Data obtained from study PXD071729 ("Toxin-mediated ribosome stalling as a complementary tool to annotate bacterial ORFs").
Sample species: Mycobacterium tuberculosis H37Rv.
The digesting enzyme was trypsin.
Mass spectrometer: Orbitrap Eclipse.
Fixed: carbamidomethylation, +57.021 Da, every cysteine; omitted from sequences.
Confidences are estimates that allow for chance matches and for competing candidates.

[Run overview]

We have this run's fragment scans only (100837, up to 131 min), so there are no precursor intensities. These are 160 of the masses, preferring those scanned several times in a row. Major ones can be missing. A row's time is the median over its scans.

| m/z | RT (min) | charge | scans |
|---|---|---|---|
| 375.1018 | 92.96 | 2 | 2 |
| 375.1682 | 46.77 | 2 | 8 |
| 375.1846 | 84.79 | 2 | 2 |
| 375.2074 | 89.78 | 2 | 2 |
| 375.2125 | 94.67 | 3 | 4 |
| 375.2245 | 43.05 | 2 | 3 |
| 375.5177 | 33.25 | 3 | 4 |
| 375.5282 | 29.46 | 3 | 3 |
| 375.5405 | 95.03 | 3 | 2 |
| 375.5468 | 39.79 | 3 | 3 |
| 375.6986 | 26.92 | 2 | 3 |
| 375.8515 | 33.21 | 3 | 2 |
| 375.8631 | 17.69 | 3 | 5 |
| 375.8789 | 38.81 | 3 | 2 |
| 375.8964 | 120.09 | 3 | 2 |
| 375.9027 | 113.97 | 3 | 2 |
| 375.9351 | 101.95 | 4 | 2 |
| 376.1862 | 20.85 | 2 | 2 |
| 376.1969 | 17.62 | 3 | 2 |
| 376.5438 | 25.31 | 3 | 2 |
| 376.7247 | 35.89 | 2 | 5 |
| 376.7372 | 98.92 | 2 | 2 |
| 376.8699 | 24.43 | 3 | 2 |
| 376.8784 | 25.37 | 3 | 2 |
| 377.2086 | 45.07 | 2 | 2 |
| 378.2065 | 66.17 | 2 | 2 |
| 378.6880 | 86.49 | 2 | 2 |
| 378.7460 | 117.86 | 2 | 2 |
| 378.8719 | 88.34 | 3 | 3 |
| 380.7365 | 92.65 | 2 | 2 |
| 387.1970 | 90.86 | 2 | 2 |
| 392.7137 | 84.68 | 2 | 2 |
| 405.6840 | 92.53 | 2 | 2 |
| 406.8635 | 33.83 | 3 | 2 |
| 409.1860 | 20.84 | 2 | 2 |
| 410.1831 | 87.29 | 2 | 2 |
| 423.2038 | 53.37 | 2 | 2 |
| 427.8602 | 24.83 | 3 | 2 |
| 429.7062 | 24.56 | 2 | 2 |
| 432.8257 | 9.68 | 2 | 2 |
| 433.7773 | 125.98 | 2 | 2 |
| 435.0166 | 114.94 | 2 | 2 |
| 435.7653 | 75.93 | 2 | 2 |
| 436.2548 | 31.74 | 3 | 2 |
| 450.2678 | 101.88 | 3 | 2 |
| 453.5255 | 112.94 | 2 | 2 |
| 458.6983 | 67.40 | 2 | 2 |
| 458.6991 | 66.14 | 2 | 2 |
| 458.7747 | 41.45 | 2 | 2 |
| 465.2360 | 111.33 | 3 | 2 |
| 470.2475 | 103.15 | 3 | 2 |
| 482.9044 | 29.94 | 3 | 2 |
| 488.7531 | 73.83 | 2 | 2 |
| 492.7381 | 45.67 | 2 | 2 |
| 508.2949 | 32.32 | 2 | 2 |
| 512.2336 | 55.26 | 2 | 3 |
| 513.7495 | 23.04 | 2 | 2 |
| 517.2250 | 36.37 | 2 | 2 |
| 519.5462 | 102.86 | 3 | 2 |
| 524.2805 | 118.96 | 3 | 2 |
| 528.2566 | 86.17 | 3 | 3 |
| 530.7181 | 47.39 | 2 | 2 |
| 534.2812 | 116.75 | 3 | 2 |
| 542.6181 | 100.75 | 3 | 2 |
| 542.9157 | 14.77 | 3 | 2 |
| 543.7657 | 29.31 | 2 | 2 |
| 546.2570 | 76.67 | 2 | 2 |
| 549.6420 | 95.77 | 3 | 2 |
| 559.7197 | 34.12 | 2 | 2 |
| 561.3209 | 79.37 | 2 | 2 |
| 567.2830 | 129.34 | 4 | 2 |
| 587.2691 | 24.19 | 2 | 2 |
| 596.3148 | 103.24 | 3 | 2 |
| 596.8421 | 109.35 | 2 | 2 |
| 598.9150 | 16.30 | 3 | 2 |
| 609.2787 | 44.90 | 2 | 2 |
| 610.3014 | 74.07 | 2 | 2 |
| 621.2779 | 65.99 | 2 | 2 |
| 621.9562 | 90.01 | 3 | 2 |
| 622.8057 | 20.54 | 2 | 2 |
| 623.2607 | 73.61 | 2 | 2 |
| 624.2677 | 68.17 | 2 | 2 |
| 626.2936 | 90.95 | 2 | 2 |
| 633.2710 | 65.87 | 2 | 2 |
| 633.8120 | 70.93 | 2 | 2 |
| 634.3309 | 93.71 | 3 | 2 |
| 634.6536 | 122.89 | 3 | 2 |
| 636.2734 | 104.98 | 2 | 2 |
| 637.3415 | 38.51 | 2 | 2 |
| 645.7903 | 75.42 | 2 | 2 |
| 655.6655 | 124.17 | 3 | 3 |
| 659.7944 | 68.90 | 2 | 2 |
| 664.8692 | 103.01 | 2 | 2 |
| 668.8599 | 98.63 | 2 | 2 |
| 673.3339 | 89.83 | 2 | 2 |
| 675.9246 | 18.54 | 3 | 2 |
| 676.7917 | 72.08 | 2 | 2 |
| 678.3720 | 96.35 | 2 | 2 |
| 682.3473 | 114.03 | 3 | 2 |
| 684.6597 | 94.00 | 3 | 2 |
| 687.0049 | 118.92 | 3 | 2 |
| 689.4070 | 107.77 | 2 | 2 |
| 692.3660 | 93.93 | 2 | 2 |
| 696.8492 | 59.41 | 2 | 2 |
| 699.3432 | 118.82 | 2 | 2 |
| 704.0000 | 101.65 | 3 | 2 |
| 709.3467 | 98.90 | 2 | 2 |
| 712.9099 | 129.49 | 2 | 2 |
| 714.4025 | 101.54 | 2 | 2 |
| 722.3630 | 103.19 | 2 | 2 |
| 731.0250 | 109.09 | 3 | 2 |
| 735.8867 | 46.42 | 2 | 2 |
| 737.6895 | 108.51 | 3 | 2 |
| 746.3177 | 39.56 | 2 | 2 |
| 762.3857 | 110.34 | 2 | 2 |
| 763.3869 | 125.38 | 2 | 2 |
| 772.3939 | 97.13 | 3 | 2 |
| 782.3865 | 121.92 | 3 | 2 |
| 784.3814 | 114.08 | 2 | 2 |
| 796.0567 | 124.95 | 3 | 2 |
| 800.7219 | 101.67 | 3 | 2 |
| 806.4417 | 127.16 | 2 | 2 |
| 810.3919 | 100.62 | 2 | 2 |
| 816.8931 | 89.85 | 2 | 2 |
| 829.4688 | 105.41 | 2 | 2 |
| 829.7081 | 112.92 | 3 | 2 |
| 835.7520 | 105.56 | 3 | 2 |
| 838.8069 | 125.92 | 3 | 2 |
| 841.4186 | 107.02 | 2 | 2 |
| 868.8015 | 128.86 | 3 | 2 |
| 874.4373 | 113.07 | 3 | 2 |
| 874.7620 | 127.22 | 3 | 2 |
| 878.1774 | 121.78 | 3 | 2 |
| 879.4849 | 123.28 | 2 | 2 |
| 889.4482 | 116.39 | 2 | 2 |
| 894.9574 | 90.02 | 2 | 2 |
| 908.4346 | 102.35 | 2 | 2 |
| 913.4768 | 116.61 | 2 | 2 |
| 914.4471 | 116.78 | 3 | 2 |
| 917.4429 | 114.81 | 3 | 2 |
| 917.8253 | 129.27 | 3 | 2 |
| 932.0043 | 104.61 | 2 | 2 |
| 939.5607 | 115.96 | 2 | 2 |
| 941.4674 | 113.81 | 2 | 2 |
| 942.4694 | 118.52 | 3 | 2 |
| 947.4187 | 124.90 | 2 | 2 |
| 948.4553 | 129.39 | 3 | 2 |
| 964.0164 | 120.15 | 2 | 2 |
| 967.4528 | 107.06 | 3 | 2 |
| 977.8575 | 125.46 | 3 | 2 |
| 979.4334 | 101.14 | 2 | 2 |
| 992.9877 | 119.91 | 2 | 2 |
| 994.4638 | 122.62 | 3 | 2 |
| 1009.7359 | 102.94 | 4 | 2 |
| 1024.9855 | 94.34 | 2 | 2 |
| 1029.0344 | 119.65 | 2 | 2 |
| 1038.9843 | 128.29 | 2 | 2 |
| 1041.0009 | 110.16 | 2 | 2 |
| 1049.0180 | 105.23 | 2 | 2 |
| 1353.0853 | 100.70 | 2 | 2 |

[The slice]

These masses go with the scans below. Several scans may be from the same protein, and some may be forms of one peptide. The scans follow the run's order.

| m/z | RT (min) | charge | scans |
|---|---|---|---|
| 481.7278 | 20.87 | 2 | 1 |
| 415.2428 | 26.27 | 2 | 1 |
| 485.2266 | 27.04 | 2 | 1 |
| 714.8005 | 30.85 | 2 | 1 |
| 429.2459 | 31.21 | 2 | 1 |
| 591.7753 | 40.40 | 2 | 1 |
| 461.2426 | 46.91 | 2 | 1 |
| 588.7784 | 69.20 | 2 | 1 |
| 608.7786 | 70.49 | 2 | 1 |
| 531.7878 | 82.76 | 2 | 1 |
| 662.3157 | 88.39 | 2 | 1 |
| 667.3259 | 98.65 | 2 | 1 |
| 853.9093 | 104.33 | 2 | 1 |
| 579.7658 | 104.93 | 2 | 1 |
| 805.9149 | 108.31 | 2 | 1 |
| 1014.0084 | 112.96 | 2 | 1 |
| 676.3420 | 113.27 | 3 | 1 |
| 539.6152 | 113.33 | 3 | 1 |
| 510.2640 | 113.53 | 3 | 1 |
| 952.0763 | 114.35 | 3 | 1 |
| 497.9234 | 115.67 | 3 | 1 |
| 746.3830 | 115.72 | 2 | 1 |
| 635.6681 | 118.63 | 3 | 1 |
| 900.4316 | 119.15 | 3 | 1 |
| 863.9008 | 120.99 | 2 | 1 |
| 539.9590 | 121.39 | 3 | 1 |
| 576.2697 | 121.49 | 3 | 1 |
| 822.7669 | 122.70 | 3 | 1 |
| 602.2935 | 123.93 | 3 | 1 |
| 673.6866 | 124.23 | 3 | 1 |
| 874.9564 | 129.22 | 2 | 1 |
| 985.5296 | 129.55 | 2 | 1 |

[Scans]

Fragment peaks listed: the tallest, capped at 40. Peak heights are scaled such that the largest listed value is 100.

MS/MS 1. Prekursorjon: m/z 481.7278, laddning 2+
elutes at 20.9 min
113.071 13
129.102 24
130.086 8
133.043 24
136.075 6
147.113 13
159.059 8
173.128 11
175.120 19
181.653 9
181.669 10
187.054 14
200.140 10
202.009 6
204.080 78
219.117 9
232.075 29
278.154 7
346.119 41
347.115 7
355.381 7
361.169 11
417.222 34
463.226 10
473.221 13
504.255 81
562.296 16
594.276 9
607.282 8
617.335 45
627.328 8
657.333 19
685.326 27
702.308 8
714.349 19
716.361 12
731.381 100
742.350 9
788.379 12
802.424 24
Shortlist:
1) CANLSGGQR, probability 99%
Assignments: 175.120 y1, 417.222 y4, 504.255 y5, 617.335 y6, 731.381 y7, 802.424 y8, 232.075 b2, 346.119 b3, 714.349 y7-NH3, 133.043 a1, 204.080 a2

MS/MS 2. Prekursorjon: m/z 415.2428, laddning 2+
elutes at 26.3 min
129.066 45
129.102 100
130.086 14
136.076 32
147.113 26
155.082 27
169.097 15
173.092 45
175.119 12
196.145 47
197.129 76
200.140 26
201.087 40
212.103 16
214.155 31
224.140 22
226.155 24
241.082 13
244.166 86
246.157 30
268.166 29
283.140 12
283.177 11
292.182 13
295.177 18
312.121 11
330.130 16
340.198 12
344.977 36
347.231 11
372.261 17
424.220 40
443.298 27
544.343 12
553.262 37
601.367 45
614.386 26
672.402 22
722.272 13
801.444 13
Shortlist:
1) TNPAVVTK, probability 90%
Assignments: 147.113 y1, 347.231 y3, 614.386 y6, 129.102 y1-H2O, 130.086 y1-NH3
Probably mixed in: QIAEEAGTAKPK (3+), giving 244.166 y2, 372.261 y3, 443.298 y4, 544.343 y5, 601.367 y6, 672.402 y7, 801.444 y8

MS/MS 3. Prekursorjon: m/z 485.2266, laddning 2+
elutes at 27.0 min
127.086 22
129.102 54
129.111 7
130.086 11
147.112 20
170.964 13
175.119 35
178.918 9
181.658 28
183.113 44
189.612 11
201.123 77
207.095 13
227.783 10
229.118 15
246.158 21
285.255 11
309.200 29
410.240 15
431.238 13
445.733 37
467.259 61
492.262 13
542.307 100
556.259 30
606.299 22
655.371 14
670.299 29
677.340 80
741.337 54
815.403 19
Shortlist:
1) EVANYM(ox)AR, probability 99%
Assignments: 175.119 y1, 246.158 y2, 556.259 y4, 670.299 y5, 741.337 y6, 229.118 b2, 606.299 y5-CH4SO, 677.340 y6-CH4SO, 201.123 a2

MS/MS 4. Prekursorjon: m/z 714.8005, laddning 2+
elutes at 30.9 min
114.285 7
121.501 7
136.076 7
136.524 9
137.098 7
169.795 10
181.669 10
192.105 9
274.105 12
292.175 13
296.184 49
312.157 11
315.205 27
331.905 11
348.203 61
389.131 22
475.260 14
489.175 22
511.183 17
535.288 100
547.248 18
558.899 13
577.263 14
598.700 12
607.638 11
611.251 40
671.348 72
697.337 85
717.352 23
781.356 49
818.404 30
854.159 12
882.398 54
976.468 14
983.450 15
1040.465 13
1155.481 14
Shortlist:
1) TGDDGTTGLSDM(ox)SR, probability 90%
Assignments: 611.251 y5, 781.356 y7, 882.398 y8, 983.450 y9, 1040.465 y10, 1155.481 y11, 274.105 b3, 389.131 b4, 547.248 y5-CH4SO, 717.352 y7-CH4SO, 818.404 y8-CH4SO, 976.468 y10-CH4SO

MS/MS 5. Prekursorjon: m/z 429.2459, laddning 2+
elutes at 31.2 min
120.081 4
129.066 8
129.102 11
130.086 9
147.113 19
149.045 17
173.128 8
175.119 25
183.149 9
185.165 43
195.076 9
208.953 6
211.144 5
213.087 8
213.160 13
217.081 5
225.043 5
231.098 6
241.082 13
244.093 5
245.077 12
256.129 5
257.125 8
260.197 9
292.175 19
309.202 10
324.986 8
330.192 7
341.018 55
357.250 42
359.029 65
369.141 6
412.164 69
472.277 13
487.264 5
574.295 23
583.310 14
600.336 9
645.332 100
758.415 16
Shortlist:
1) VLAGQVDR, probability 99%
Assignments: 175.119 y1, 574.295 y5, 645.332 y6, 758.415 y7, 213.160 b2, 185.165 a2, 257.125 internal AGQ

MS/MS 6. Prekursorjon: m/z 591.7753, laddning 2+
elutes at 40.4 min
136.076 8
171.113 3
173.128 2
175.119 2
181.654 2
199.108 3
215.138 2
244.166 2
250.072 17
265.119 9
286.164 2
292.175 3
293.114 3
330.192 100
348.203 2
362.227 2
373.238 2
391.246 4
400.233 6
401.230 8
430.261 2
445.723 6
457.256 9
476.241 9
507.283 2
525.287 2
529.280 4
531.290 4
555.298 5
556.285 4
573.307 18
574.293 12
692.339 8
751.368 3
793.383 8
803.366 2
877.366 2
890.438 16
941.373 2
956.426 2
Shortlist:
1) YEPTYEPQR, probability 99%
Assignments: 175.119 y1, 400.233 y3, 529.280 y4, 692.339 y5, 793.383 y6, 890.438 y7, 445.723 y7 2+, 293.114 b2, 265.119 a2, 136.076 immonium Y

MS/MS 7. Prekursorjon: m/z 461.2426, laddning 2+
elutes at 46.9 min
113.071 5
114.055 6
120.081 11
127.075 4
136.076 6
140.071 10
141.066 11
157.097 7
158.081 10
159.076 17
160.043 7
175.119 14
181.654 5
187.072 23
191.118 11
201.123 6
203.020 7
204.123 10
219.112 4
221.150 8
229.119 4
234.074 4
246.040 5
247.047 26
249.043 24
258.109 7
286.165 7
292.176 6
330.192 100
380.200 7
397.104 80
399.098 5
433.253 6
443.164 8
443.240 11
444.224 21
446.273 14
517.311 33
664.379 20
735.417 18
Shortlist:
1) GEAFATAVR, probability 99%
Assignments: 175.119 y1, 446.273 y4, 517.311 y5, 664.379 y6, 735.417 y7, 187.072 b2, 258.109 b3, 159.076 a2, 120.081 immonium F

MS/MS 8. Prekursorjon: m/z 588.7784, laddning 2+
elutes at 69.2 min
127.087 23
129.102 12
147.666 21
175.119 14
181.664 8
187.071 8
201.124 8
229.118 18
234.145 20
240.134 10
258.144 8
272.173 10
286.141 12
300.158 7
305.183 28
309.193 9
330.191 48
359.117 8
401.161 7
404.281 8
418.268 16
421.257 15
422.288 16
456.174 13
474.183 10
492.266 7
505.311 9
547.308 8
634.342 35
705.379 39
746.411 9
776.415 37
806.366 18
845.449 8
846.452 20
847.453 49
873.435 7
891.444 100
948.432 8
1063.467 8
Shortlist:
1) LDAAGCYGPPR, probability 90%
Assignments: 175.119 y1, 272.173 y2, 806.366 y7, 948.432 y9, 1063.467 y10, 229.118 b2, 300.158 b3, 201.124 a2

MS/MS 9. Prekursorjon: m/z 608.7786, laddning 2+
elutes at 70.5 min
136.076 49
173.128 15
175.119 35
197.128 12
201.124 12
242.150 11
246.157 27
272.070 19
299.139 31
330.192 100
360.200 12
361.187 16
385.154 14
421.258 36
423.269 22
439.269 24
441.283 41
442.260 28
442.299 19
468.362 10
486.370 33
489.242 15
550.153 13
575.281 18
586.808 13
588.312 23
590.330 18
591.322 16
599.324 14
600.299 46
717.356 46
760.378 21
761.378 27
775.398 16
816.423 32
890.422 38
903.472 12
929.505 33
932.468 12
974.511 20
Shortlist:
1) YYDTVVDDAR, probability 99%
Assignments: 175.119 y1, 246.157 y2, 361.187 y3, 575.281 y5, 775.398 y7, 890.422 y8, 299.139 a2, 136.076 immonium Y
Probably mixed in: QCLVEVEGQR (2+), giving 360.200 y3, 489.242 y4, 588.312 y5, 717.356 y6, 816.423 y7, 929.505 y8

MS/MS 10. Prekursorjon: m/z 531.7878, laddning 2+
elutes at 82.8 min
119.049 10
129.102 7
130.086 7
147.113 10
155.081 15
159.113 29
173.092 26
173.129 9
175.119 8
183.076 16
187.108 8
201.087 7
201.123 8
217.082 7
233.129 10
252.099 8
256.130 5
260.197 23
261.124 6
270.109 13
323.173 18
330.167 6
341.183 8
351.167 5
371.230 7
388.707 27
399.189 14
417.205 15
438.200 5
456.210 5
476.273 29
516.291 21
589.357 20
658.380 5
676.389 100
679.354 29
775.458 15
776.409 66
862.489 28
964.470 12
Shortlist:
1) EASVSLSEIK, probability 99%
Assignments: 147.113 y1, 260.197 y2, 476.273 y4, 589.357 y5, 676.389 y6, 775.458 y7, 862.489 y8, 201.087 b2, 129.102 y1-H2O, 130.086 y1-NH3, 371.230 y3-H2O, 658.380 y6-H2O, 183.076 b2-H2O, 270.109 b3-H2O, 456.210 b5-H2O, 173.092 a2, 159.113 internal SV-CO, 173.129 internal SL-CO, 187.108 internal SV, 201.123 internal SL, 217.082 internal SE, 330.167 internal LSE
Probably mixed in: VGMPYVNQR (2+), giving 175.119 y1, 516.291 y4, 679.354 y5, 776.409 y6, 964.470 y8

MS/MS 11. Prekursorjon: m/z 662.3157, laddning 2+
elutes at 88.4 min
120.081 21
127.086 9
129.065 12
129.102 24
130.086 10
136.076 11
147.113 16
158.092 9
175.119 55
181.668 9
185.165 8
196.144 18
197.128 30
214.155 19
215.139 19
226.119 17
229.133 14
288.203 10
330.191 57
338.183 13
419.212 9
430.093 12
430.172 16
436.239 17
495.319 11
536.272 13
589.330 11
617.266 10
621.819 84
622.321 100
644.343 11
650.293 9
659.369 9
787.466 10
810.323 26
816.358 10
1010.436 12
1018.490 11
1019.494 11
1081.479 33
Shortlist:
1) QIASLCAMSGER via the M+1 peak, probability 85%
Assignments: 175.119 y1, 650.293 y6, 810.323 y7, 1010.436 y9, 1081.479 y10, 158.092 y1-NH3, 214.155 a2

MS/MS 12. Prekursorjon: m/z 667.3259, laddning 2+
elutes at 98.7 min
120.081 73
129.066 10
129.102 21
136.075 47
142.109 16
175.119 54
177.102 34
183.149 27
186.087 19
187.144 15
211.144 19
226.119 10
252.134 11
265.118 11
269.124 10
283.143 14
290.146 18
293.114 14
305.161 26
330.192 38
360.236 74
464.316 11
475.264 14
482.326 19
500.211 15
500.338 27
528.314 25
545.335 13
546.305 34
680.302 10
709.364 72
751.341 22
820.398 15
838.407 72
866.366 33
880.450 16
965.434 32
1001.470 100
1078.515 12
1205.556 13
Shortlist:
1) SAPLVDAFAGDDR, probability 99%
Assignments: 175.119 y1, 290.146 y2, 680.302 y6, 751.341 y7, 866.366 y8, 965.434 y9, 1078.515 y10, 120.081 immonium F
Probably mixed in: GAGFYEYADGKR (2+), giving 129.066 b2, 186.087 b3, 360.236 y3, 475.264 y4, 709.364 y6, 838.407 y7, 1001.470 y8, 1205.556 y10

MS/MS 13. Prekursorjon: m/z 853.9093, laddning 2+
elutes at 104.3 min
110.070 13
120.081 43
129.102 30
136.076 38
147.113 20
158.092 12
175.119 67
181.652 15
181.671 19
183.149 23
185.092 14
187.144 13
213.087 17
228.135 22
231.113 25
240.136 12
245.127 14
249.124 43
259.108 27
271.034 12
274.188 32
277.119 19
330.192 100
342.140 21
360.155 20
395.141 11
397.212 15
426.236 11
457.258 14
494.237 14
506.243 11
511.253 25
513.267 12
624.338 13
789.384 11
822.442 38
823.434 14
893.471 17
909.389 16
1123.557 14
Shortlist:
1) EFTLCYAPTINSYK, probability 99%
Assignments: 147.113 y1, 397.212 y3, 511.253 y4, 624.338 y5, 822.442 y7, 893.471 y8, 789.384 y13 2+, 277.119 b2, 129.102 y1-H2O, 259.108 b2-H2O, 360.155 b3-H2O, 249.124 a2, 395.141 internal CYA, 426.236 internal PTIN, 513.267 internal PTINS, 120.081 immonium F, 136.076 immonium Y

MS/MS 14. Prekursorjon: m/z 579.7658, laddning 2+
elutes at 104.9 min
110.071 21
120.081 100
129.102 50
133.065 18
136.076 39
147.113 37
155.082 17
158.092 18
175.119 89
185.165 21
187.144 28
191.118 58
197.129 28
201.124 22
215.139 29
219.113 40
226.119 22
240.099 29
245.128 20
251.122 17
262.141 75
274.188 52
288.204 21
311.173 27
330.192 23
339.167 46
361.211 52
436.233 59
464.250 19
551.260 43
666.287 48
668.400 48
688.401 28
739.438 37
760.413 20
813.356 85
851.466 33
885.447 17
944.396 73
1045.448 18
Shortlist:
1) LTMFDDFGGR, probability 99%
Assignments: 175.119 y1, 436.233 y4, 551.260 y5, 666.287 y6, 813.356 y7, 944.396 y8, 1045.448 y9, 215.139 b2, 158.092 y1-NH3, 197.129 b2-H2O, 187.144 a2, 120.081 immonium F

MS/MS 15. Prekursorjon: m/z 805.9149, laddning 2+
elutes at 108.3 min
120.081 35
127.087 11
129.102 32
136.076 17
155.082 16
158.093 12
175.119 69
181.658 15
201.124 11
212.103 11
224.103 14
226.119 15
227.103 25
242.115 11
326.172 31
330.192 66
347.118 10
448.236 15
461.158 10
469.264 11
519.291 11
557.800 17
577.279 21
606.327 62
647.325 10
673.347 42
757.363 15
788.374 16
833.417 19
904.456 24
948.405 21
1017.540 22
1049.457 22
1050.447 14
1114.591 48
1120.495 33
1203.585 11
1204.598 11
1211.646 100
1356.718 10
Shortlist:
1) TGPGSPPLAWTELER, probability 99%
Assignments: 175.119 y1, 833.417 y6, 904.456 y7, 1017.540 y8, 1114.591 y9, 557.800 y9 2+, 1211.646 y10, 606.327 y10 2+, 158.093 y1-NH3, 212.103 internal GPG, 224.103 internal PGS-H2O, 242.115 internal PGS

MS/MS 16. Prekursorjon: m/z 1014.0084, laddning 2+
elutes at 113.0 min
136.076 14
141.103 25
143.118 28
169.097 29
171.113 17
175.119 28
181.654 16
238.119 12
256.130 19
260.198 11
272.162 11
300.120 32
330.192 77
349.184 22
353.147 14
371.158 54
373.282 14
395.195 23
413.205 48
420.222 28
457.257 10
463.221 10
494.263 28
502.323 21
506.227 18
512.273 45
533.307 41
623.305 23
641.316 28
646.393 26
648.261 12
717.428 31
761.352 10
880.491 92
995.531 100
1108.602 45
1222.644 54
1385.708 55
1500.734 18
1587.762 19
Shortlist:
1) GLTPASDYNIDYAILASSR, probability 99%
Assignments: 175.119 y1, 349.184 y3, 420.222 y4, 533.307 y5, 646.393 y6, 717.428 y7, 880.491 y8, 1108.602 y10, 1222.644 y11, 1385.708 y12, 1500.734 y13, 1587.762 y14, 171.113 b2, 272.162 b3, 143.118 a2, 141.103 internal PA-CO, 169.097 internal PA, 238.119 internal PAS-H2O, 256.130 internal PAS, 371.158 internal PASD, 463.221 internal IDYA, 506.227 internal DYNI, 648.261 internal PASDYN, 136.076 immonium Y

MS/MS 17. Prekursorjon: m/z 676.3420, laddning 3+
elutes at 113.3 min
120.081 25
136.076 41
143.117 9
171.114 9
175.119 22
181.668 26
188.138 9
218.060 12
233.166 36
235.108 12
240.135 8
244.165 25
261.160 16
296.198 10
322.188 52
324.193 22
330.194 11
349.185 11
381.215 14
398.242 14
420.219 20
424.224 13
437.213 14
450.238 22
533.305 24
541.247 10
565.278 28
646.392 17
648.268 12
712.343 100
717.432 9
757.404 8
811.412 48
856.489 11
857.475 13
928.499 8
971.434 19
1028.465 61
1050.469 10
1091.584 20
Same neutral mass as scan 16, in a different charge state and at about the same time. Recurring here: that scan's b2, y1, y3, y4, y5, y6 and y7.
Shortlist:
1) GLTPASDYNIDYAILASSR, probability 90%
Assignments: 175.119 y1, 349.185 y3, 420.219 y4, 533.305 y5, 646.392 y6, 717.432 y7, 171.114 b2, 1091.584 y10-NH3, 143.117 a2, 244.165 a3, 648.268 internal PASDYN, 136.076 immonium Y

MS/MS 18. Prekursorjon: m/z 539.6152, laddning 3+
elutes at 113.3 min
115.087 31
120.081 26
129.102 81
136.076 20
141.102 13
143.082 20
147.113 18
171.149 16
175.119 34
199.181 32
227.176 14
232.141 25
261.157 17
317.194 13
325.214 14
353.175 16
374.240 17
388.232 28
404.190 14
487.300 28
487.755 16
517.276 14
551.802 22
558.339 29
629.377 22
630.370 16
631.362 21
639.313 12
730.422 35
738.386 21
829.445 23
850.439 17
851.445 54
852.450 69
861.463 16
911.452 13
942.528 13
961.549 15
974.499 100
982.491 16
Shortlist:
1) AGETVGAAVMTAAVAAAR, probability 90%
Assignments: 175.119 y1, 317.194 y3, 388.232 y4, 487.300 y5, 558.339 y6, 629.377 y7, 730.422 y8, 861.463 y9, 551.802 y12 2+, 942.528 y10-H2O, 639.313 b8-H2O, 738.386 b9-H2O

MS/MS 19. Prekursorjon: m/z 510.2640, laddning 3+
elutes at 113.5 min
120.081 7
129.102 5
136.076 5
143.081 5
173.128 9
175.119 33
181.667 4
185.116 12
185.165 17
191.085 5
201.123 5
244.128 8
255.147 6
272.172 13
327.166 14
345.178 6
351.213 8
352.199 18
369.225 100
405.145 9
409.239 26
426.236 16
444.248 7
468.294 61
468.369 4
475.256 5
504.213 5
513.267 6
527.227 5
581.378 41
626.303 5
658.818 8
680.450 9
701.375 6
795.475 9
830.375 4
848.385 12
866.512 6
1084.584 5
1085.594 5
Shortlist:
1) VIGPDDDPEFLRR, probability 90%
Assignments: 175.119 y1, 409.239 y6 2+, 658.818 y11 2+, 352.199 y5-NH3 2+, 185.165 a2, 120.081 immonium F
Probably mixed in: SGVTVSMADVLVPPR (3+), giving 244.128 b3, 272.172 y2, 345.178 b4, 369.225 y3, 444.248 b5, 468.294 y4, 581.378 y5, 680.450 y6, 795.475 y7, 848.385 b9, 866.512 y8, 1084.584 y10

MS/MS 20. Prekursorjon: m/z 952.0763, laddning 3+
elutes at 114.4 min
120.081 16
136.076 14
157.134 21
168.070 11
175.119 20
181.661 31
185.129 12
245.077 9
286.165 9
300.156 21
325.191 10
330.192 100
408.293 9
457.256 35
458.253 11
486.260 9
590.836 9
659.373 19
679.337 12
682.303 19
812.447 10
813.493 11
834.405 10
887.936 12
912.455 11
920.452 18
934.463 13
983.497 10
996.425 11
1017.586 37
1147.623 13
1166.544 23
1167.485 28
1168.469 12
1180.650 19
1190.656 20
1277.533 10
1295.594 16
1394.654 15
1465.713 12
Shortlist:
1) IADGGGGSIEMHEAFDVGDTCEFEGPR via the M+1 peak, probability 60%
Assignments: 175.119 y1, 1167.485 y10, 1277.533 y24 2+, 185.129 b2, 300.156 b3, 157.134 a2, 120.081 immonium F

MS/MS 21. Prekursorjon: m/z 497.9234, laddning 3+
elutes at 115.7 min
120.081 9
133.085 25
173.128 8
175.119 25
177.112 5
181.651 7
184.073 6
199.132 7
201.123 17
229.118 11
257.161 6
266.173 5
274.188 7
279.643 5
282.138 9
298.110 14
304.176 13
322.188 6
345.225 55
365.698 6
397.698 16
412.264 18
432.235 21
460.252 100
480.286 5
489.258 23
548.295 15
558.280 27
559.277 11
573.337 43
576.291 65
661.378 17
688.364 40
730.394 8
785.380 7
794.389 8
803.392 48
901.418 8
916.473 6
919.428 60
Shortlist:
1) RFQGSLDDLDAVR, probability 99%
Assignments: 175.119 y1, 274.188 y2, 345.225 y3, 460.252 y4, 573.337 y5, 688.364 y6, 803.392 y7, 916.473 y8, 304.176 b2, 432.235 b3, 489.258 b4, 576.291 b5, 919.428 b8, 257.161 y2-NH3, 785.380 y7-H2O, 558.280 b5-H2O, 279.643 b5-H2O 2+, 901.418 b8-H2O, 548.295 a5, 173.128 internal SL-CO, 201.123 internal SL, 229.118 internal LD, 120.081 immonium F

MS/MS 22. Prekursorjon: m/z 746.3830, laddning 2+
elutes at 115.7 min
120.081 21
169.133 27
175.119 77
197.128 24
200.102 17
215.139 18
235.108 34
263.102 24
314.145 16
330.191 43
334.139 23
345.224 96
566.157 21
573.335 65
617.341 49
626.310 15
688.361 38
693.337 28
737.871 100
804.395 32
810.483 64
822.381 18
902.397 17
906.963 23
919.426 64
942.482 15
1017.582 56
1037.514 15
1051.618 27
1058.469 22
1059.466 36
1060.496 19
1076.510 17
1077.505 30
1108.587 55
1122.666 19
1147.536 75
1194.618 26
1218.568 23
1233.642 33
Same neutral mass as scan 21, in a different charge state and at about the same time. The peaks in common include scan 21's b8, y1, y3, y5 and y6.
Shortlist:
1) RFQGSLDDLDAVR, probability 90%
Assignments: 175.119 y1, 345.224 y3, 573.335 y5, 688.361 y6, 804.395 b7, 919.426 b8, 1147.536 b10, 1218.568 b11, 902.397 b8-NH3, 737.871 p-NH3 2+, 120.081 immonium F

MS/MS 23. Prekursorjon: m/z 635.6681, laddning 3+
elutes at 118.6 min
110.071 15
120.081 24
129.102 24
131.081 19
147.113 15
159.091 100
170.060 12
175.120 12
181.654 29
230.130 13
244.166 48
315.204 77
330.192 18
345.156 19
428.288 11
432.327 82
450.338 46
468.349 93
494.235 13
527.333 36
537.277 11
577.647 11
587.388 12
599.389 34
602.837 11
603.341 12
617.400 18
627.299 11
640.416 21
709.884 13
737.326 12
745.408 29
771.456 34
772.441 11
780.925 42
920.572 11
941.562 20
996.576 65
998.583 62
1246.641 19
Shortlist:
1) SAWAAVDAHPEGVSVLPAK, probability 90%
Assignments: 147.113 y1, 315.204 y3, 428.288 y4, 996.576 y10, 602.837 y12 2+, 709.884 y14 2+, 745.408 y15 2+, 780.925 y16 2+, 345.156 b3, 129.102 y1-H2O, 131.081 a2, 110.071 immonium H, 159.091 immonium W, 603.341 y12 2+ iso1
Probably mixed in: ATVGGLMLPVGVR (2+), giving 175.120 y1, 527.333 y5, 640.416 y6, 771.456 y7, 941.562 y9, 998.583 y10

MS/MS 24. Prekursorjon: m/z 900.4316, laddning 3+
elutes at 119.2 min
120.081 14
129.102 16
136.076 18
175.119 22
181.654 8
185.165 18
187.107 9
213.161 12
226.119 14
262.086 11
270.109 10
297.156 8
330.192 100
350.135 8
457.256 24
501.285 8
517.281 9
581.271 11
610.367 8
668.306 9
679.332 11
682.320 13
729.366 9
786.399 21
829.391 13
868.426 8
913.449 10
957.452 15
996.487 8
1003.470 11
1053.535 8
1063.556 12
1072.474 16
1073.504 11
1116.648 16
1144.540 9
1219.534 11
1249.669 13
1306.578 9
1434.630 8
Shortlist:
1) MAQPGDTVLLAPAGASFDQFTGYADR, probability 90%
Assignments: 175.119 y1, 581.271 y5, 682.320 y6, 829.391 y7, 957.452 y8, 1072.474 y9, 1219.534 y10, 1306.578 y11, 1434.630 y13, 913.449 b9, 226.119 internal PAG, 270.109 internal PGD, 297.156 internal AQP, 350.135 internal SFD, 120.081 immonium F, 136.076 immonium Y

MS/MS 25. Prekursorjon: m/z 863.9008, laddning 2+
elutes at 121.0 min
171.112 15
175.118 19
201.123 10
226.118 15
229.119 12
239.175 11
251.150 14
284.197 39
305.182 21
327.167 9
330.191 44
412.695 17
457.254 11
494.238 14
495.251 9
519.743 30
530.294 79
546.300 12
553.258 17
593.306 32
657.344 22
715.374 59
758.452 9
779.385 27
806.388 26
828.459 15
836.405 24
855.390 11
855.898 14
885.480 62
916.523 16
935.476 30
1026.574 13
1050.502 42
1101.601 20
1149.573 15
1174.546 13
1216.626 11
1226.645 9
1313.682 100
Shortlist:
1) DLMTLDVDRDCFAR, probability 90%
Assignments: 175.118 y1, 553.258 y4, 519.743 y8 2+, 806.388 y13 2+, 229.119 b2, 1174.546 b10, 201.123 a2, 855.390 p-NH3 2+, 855.898 p-NH3 2+ iso1
Probably mixed in: HLQDVWGVDVSGAGGNIGIGGAPQTGK (3+), giving 251.150 b2, 305.182 y3, 494.238 b4, 530.294 y5, 593.306 b5, 715.374 y8, 779.385 b6, 828.459 y9, 836.405 b7, 885.480 y10, 935.476 b8, 1050.502 b9, 1149.573 b10, 1226.645 y14

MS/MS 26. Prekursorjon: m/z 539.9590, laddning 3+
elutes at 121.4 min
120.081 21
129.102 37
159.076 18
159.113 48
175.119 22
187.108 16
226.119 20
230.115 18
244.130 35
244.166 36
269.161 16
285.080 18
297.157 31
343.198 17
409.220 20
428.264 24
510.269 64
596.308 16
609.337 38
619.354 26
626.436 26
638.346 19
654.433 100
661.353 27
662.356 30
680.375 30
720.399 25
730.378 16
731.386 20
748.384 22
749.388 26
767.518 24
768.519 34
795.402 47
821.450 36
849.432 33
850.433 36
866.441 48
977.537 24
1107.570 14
Shortlist:
1) SVGVPAGAIADAVTSFR, probability 99%
Assignments: 175.119 y1, 409.220 y3, 510.269 y4, 609.337 y5, 680.375 y6, 795.402 y7, 866.441 y8, 638.346 y13 2+, 187.108 b2, 244.130 b3, 343.198 b4, 226.119 b3-H2O, 159.113 a2, 297.157 internal PAGA, 120.081 immonium F
Probably mixed in: RASIIILTSGTTGTPK (3+), giving 244.166 y2, 428.264 b4, 654.433 b6, 661.353 y7, 748.384 y8, 767.518 b7, 849.432 y9

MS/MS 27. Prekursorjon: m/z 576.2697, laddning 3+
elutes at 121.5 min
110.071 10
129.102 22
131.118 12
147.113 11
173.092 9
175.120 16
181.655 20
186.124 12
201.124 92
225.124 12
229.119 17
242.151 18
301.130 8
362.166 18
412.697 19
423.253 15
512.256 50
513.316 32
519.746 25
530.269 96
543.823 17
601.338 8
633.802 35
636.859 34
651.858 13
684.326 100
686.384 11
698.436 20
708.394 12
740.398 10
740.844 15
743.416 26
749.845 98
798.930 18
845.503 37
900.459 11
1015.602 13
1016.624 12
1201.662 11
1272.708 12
Same neutral mass as scan 25, at another charge. The peaks in common include that scan's b2, y1 and y8 2+.
Shortlist:
1) DLMTLDVDRDCFAR, probability 99%
Assignments: 175.120 y1, 412.697 y6 2+, 519.746 y8 2+, 633.802 y10 2+, 684.326 y11 2+, 749.845 y12 2+, 229.119 b2, 530.269 b9 2+, 740.844 y12-H2O 2+, 201.124 a2
Probably mixed in: LQNVADAGIFGKPQLR (3+), giving 242.151 b2, 513.316 y4, 698.436 y6, 845.503 y7, 1272.708 y12

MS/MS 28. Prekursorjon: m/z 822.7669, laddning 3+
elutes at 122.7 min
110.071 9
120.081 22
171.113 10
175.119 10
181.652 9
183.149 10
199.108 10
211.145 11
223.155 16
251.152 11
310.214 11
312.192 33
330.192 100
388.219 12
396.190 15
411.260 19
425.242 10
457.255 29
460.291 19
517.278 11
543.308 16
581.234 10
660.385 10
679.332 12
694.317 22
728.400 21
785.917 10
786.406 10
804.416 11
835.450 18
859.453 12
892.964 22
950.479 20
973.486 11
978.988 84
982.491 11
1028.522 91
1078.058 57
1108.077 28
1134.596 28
Shortlist:
1) TPIVVGDDVDVVGDLSGRPDTLAR, probability 99%
Assignments: 175.119 y1, 460.291 y4, 543.308 y10 2+, 728.400 y14 2+, 785.917 y15 2+, 835.450 y16 2+, 892.964 y17 2+, 950.479 y18 2+, 978.988 y19 2+, 1028.522 y20 2+, 1078.058 y21 2+, 1134.596 y22 2+, 199.108 b2, 312.192 b3, 411.260 b4, 171.113 a2, 183.149 internal PI-CO, 211.145 internal PI, 310.214 internal PIV

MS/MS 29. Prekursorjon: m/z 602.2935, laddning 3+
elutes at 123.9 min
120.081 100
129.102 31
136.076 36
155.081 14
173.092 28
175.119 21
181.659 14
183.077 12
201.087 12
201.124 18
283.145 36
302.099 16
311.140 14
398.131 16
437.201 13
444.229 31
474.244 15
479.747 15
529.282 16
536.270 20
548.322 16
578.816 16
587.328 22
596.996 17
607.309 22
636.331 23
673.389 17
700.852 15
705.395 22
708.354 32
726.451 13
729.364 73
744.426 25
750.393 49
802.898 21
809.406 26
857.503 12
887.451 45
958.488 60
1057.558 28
Shortlist:
1) EAFGEDVVAHYLNNAR, probability 99%
Assignments: 175.119 y1, 474.244 y4, 587.328 y5, 750.393 y6, 887.451 y7, 444.229 y7 2+, 958.488 y8, 479.747 y8 2+, 1057.558 y9, 529.282 y9 2+, 578.816 y10 2+, 636.331 y11 2+, 700.852 y12 2+, 729.364 y13 2+, 802.898 y14 2+, 201.087 b2, 183.077 b2-H2O, 173.092 a2, 302.099 internal GED, 120.081 immonium F, 136.076 immonium Y

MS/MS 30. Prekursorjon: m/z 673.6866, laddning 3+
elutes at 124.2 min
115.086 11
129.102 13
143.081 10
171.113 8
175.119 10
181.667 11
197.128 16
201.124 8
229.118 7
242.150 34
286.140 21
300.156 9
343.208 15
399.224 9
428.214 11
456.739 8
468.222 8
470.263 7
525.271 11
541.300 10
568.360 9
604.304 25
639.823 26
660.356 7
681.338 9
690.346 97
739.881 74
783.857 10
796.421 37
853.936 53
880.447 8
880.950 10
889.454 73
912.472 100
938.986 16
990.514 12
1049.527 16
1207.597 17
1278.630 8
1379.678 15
Shortlist:
1) AAVADLVTAGTHPSCPKPAR, probability 99%
Assignments: 175.119 y1, 343.208 y3, 568.360 y5, 912.472 y8, 456.739 y8 2+, 1049.527 y9, 525.271 y9 2+, 1207.597 y11, 604.304 y11 2+, 1278.630 y12, 639.823 y12 2+, 1379.678 y13, 690.346 y13 2+, 739.881 y14 2+, 796.421 y15 2+, 853.936 y16 2+, 889.454 y17 2+, 938.986 y18 2+, 143.081 b2, 242.150 b3, 428.214 b5, 541.300 b6, 681.338 y13-H2O 2+, 880.447 y17-H2O 2+, 115.086 a2, 171.113 internal AV, 201.124 internal VT, 229.118 internal DL, 286.140 internal VAD, 300.156 internal ADL, 399.224 internal VADL, 880.950 y17-H2O 2+ iso1

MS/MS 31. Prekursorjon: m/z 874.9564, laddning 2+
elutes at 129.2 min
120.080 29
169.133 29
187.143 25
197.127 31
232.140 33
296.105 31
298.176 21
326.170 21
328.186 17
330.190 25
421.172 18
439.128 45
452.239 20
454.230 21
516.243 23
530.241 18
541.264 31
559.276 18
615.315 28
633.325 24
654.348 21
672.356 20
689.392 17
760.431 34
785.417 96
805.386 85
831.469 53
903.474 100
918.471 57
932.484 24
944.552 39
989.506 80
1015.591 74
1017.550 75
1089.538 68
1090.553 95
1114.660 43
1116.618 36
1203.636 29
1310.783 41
Shortlist:
1) CYDPVVALAAAAAVTTR, probability 90%
Assignments: 689.392 y7, 760.431 y8, 831.469 y9, 944.552 y10, 1015.591 y11, 1114.660 y12, 1310.783 y14, 439.128 b3, 296.105 a2

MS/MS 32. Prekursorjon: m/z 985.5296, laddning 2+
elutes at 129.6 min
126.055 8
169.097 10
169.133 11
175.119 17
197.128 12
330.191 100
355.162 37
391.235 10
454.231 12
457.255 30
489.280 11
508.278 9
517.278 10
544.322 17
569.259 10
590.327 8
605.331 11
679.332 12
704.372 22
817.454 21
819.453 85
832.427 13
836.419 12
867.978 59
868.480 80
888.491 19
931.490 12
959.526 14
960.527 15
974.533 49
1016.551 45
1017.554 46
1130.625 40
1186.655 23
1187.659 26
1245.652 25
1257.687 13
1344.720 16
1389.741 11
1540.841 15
Shortlist:
1) FSPPPVVDGVPFELELAR via the M+1 peak, probability 90%
Assignments: 175.119 y1, 974.533 y8, 1130.625 y10, 1245.652 y11, 1344.720 y12, 1540.841 y14, 819.453 y15 2+, 867.978 y16 2+, 391.235 internal PPPV, 508.278 internal PPVVD, 605.331 internal PPPVVD, 868.480 y16 2+ iso1

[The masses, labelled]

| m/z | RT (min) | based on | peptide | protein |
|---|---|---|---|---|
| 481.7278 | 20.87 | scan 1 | CANLSGGQR | Probable conserved ATP-binding protein ABC transporter (O33189) |
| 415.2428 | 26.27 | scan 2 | TNPAVVTK | Probable oxidoreductase (O86347) |
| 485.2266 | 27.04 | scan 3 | EVANYM(ox)AR | glpD2 |
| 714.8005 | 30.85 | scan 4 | TGDDGTTGLSDM(ox)SR | Rv1314c |
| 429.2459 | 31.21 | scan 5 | VLAGQVDR | Probable oxidoreductase (O86347) |
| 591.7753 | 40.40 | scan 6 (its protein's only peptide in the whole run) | YEPTYEPQR | DUF6542 domain-containing protein (O86351) (rests on one peptide) |
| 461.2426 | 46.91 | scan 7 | GEAFATAVR | murD |
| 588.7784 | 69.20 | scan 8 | LDAAGCYGPPR | murD |
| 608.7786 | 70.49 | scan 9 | YYDTVVDDAR | glpD2 |
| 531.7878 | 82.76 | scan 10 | EASVSLSEIK | trpC |
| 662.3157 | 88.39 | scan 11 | QIASLCAMSGER via the M+1 peak | Conserved protein (O06216) |
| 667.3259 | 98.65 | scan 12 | SAPLVDAFAGDDR | Conserved protein (O06216) |
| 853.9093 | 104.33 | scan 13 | EFTLCYAPTINSYK | glnA4 |
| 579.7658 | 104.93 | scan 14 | LTMFDDFGGR | ftsH |
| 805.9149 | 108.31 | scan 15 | TGPGSPPLAWTELER | glnA4 |
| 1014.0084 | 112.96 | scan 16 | GLTPASDYNIDYAILASSR | glnA4 |
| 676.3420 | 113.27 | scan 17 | GLTPASDYNIDYAILASSR | glnA4 |
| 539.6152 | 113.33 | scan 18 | AGETVGAAVMTAAVAAAR | murD |
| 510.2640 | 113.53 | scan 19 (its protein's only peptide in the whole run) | VIGPDDDPEFLRR | Conserved protein (V5QPR5) (rests on one peptide) |
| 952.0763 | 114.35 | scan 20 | IADGGGGSIEMHEAFDVGDTCEFEGPR via the M+1 peak (uncertain) | Probable oxidoreductase (O86347), if the peptide is right |
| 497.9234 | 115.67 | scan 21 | RFQGSLDDLDAVR | trpC |
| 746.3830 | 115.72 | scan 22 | RFQGSLDDLDAVR | trpC |
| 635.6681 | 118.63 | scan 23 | SAWAAVDAHPEGVSVLPAK | Rv1314c |
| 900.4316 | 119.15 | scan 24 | MAQPGDTVLLAPAGASFDQFTGYADR | murD |
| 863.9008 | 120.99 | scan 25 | DLMTLDVDRDCFAR | trpC |
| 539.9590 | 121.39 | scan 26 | SVGVPAGAIADAVTSFR | murD |
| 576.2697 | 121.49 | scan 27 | DLMTLDVDRDCFAR | trpC |
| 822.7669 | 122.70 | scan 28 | TPIVVGDDVDVVGDLSGRPDTLAR | Ribosome small subunit-dependent GTPase A (O05873) |
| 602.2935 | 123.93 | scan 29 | EAFGEDVVAHYLNNAR | glnA4 |
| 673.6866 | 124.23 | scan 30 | AAVADLVTAGTHPSCPKPAR | trpC |
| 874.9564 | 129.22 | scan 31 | CYDPVVALAAAAAVTTR | Conserved protein (O06216) |
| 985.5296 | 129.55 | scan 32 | FSPPPVVDGVPFELELAR via the M+1 peak | Probable oxidoreductase (O86347) |

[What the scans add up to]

- Scans 2, 5 and 32: 3 peptides of Probable oxidoreductase (Rv2776c, O86347). These scans cover residues 4-11, 218-235 and 275-282 of its 309 residues. Scan 20 may belong here too.
- Scans 3 and 9: 2 peptides of Glycerol-3-phosphate dehydrogenase 2 (glpD2, P9WN79). These scans cover residues 179-188 and 541-548 of its 585 residues.
- Scans 4 and 23: 2 peptides of Corrinoid adenosyltransferase (Rv1314c, P9WP99). These scans cover residues 12-25 and 142-160 of its 193 residues.
- Scans 7, 8, 18, 24 and 26: 5 peptides of UDP-N-acetylmuramoylalanine--D-glutamate ligase (murD, P9WJL5). These scans cover residues 113-123, 303-319, 439-456 and 458-492 of its 496 residues.
- Scans 10, 21, 22, 25, 27 and 30: 4 peptides of Indole-3-glycerol phosphate synthase (trpC, P9WFX7). These scans cover residues 22-31, 97-109, 192-205 and 253-272 of its 272 residues.
- Scans 11, 12 and 31: 3 peptides of Conserved protein (Rv2161c, O06216). These scans cover residues 59-75, 96-107 and 270-282 of its 288 residues.
- Scans 13, 15, 16, 17 and 29: 4 peptides of Probable glutamine synthetase GlnA4 (Glutamine synthase) (GS-II) (glnA4, I6X5K1). These scans cover residues 2-16, 167-185, 305-318 and 420-435 of its 457 residues.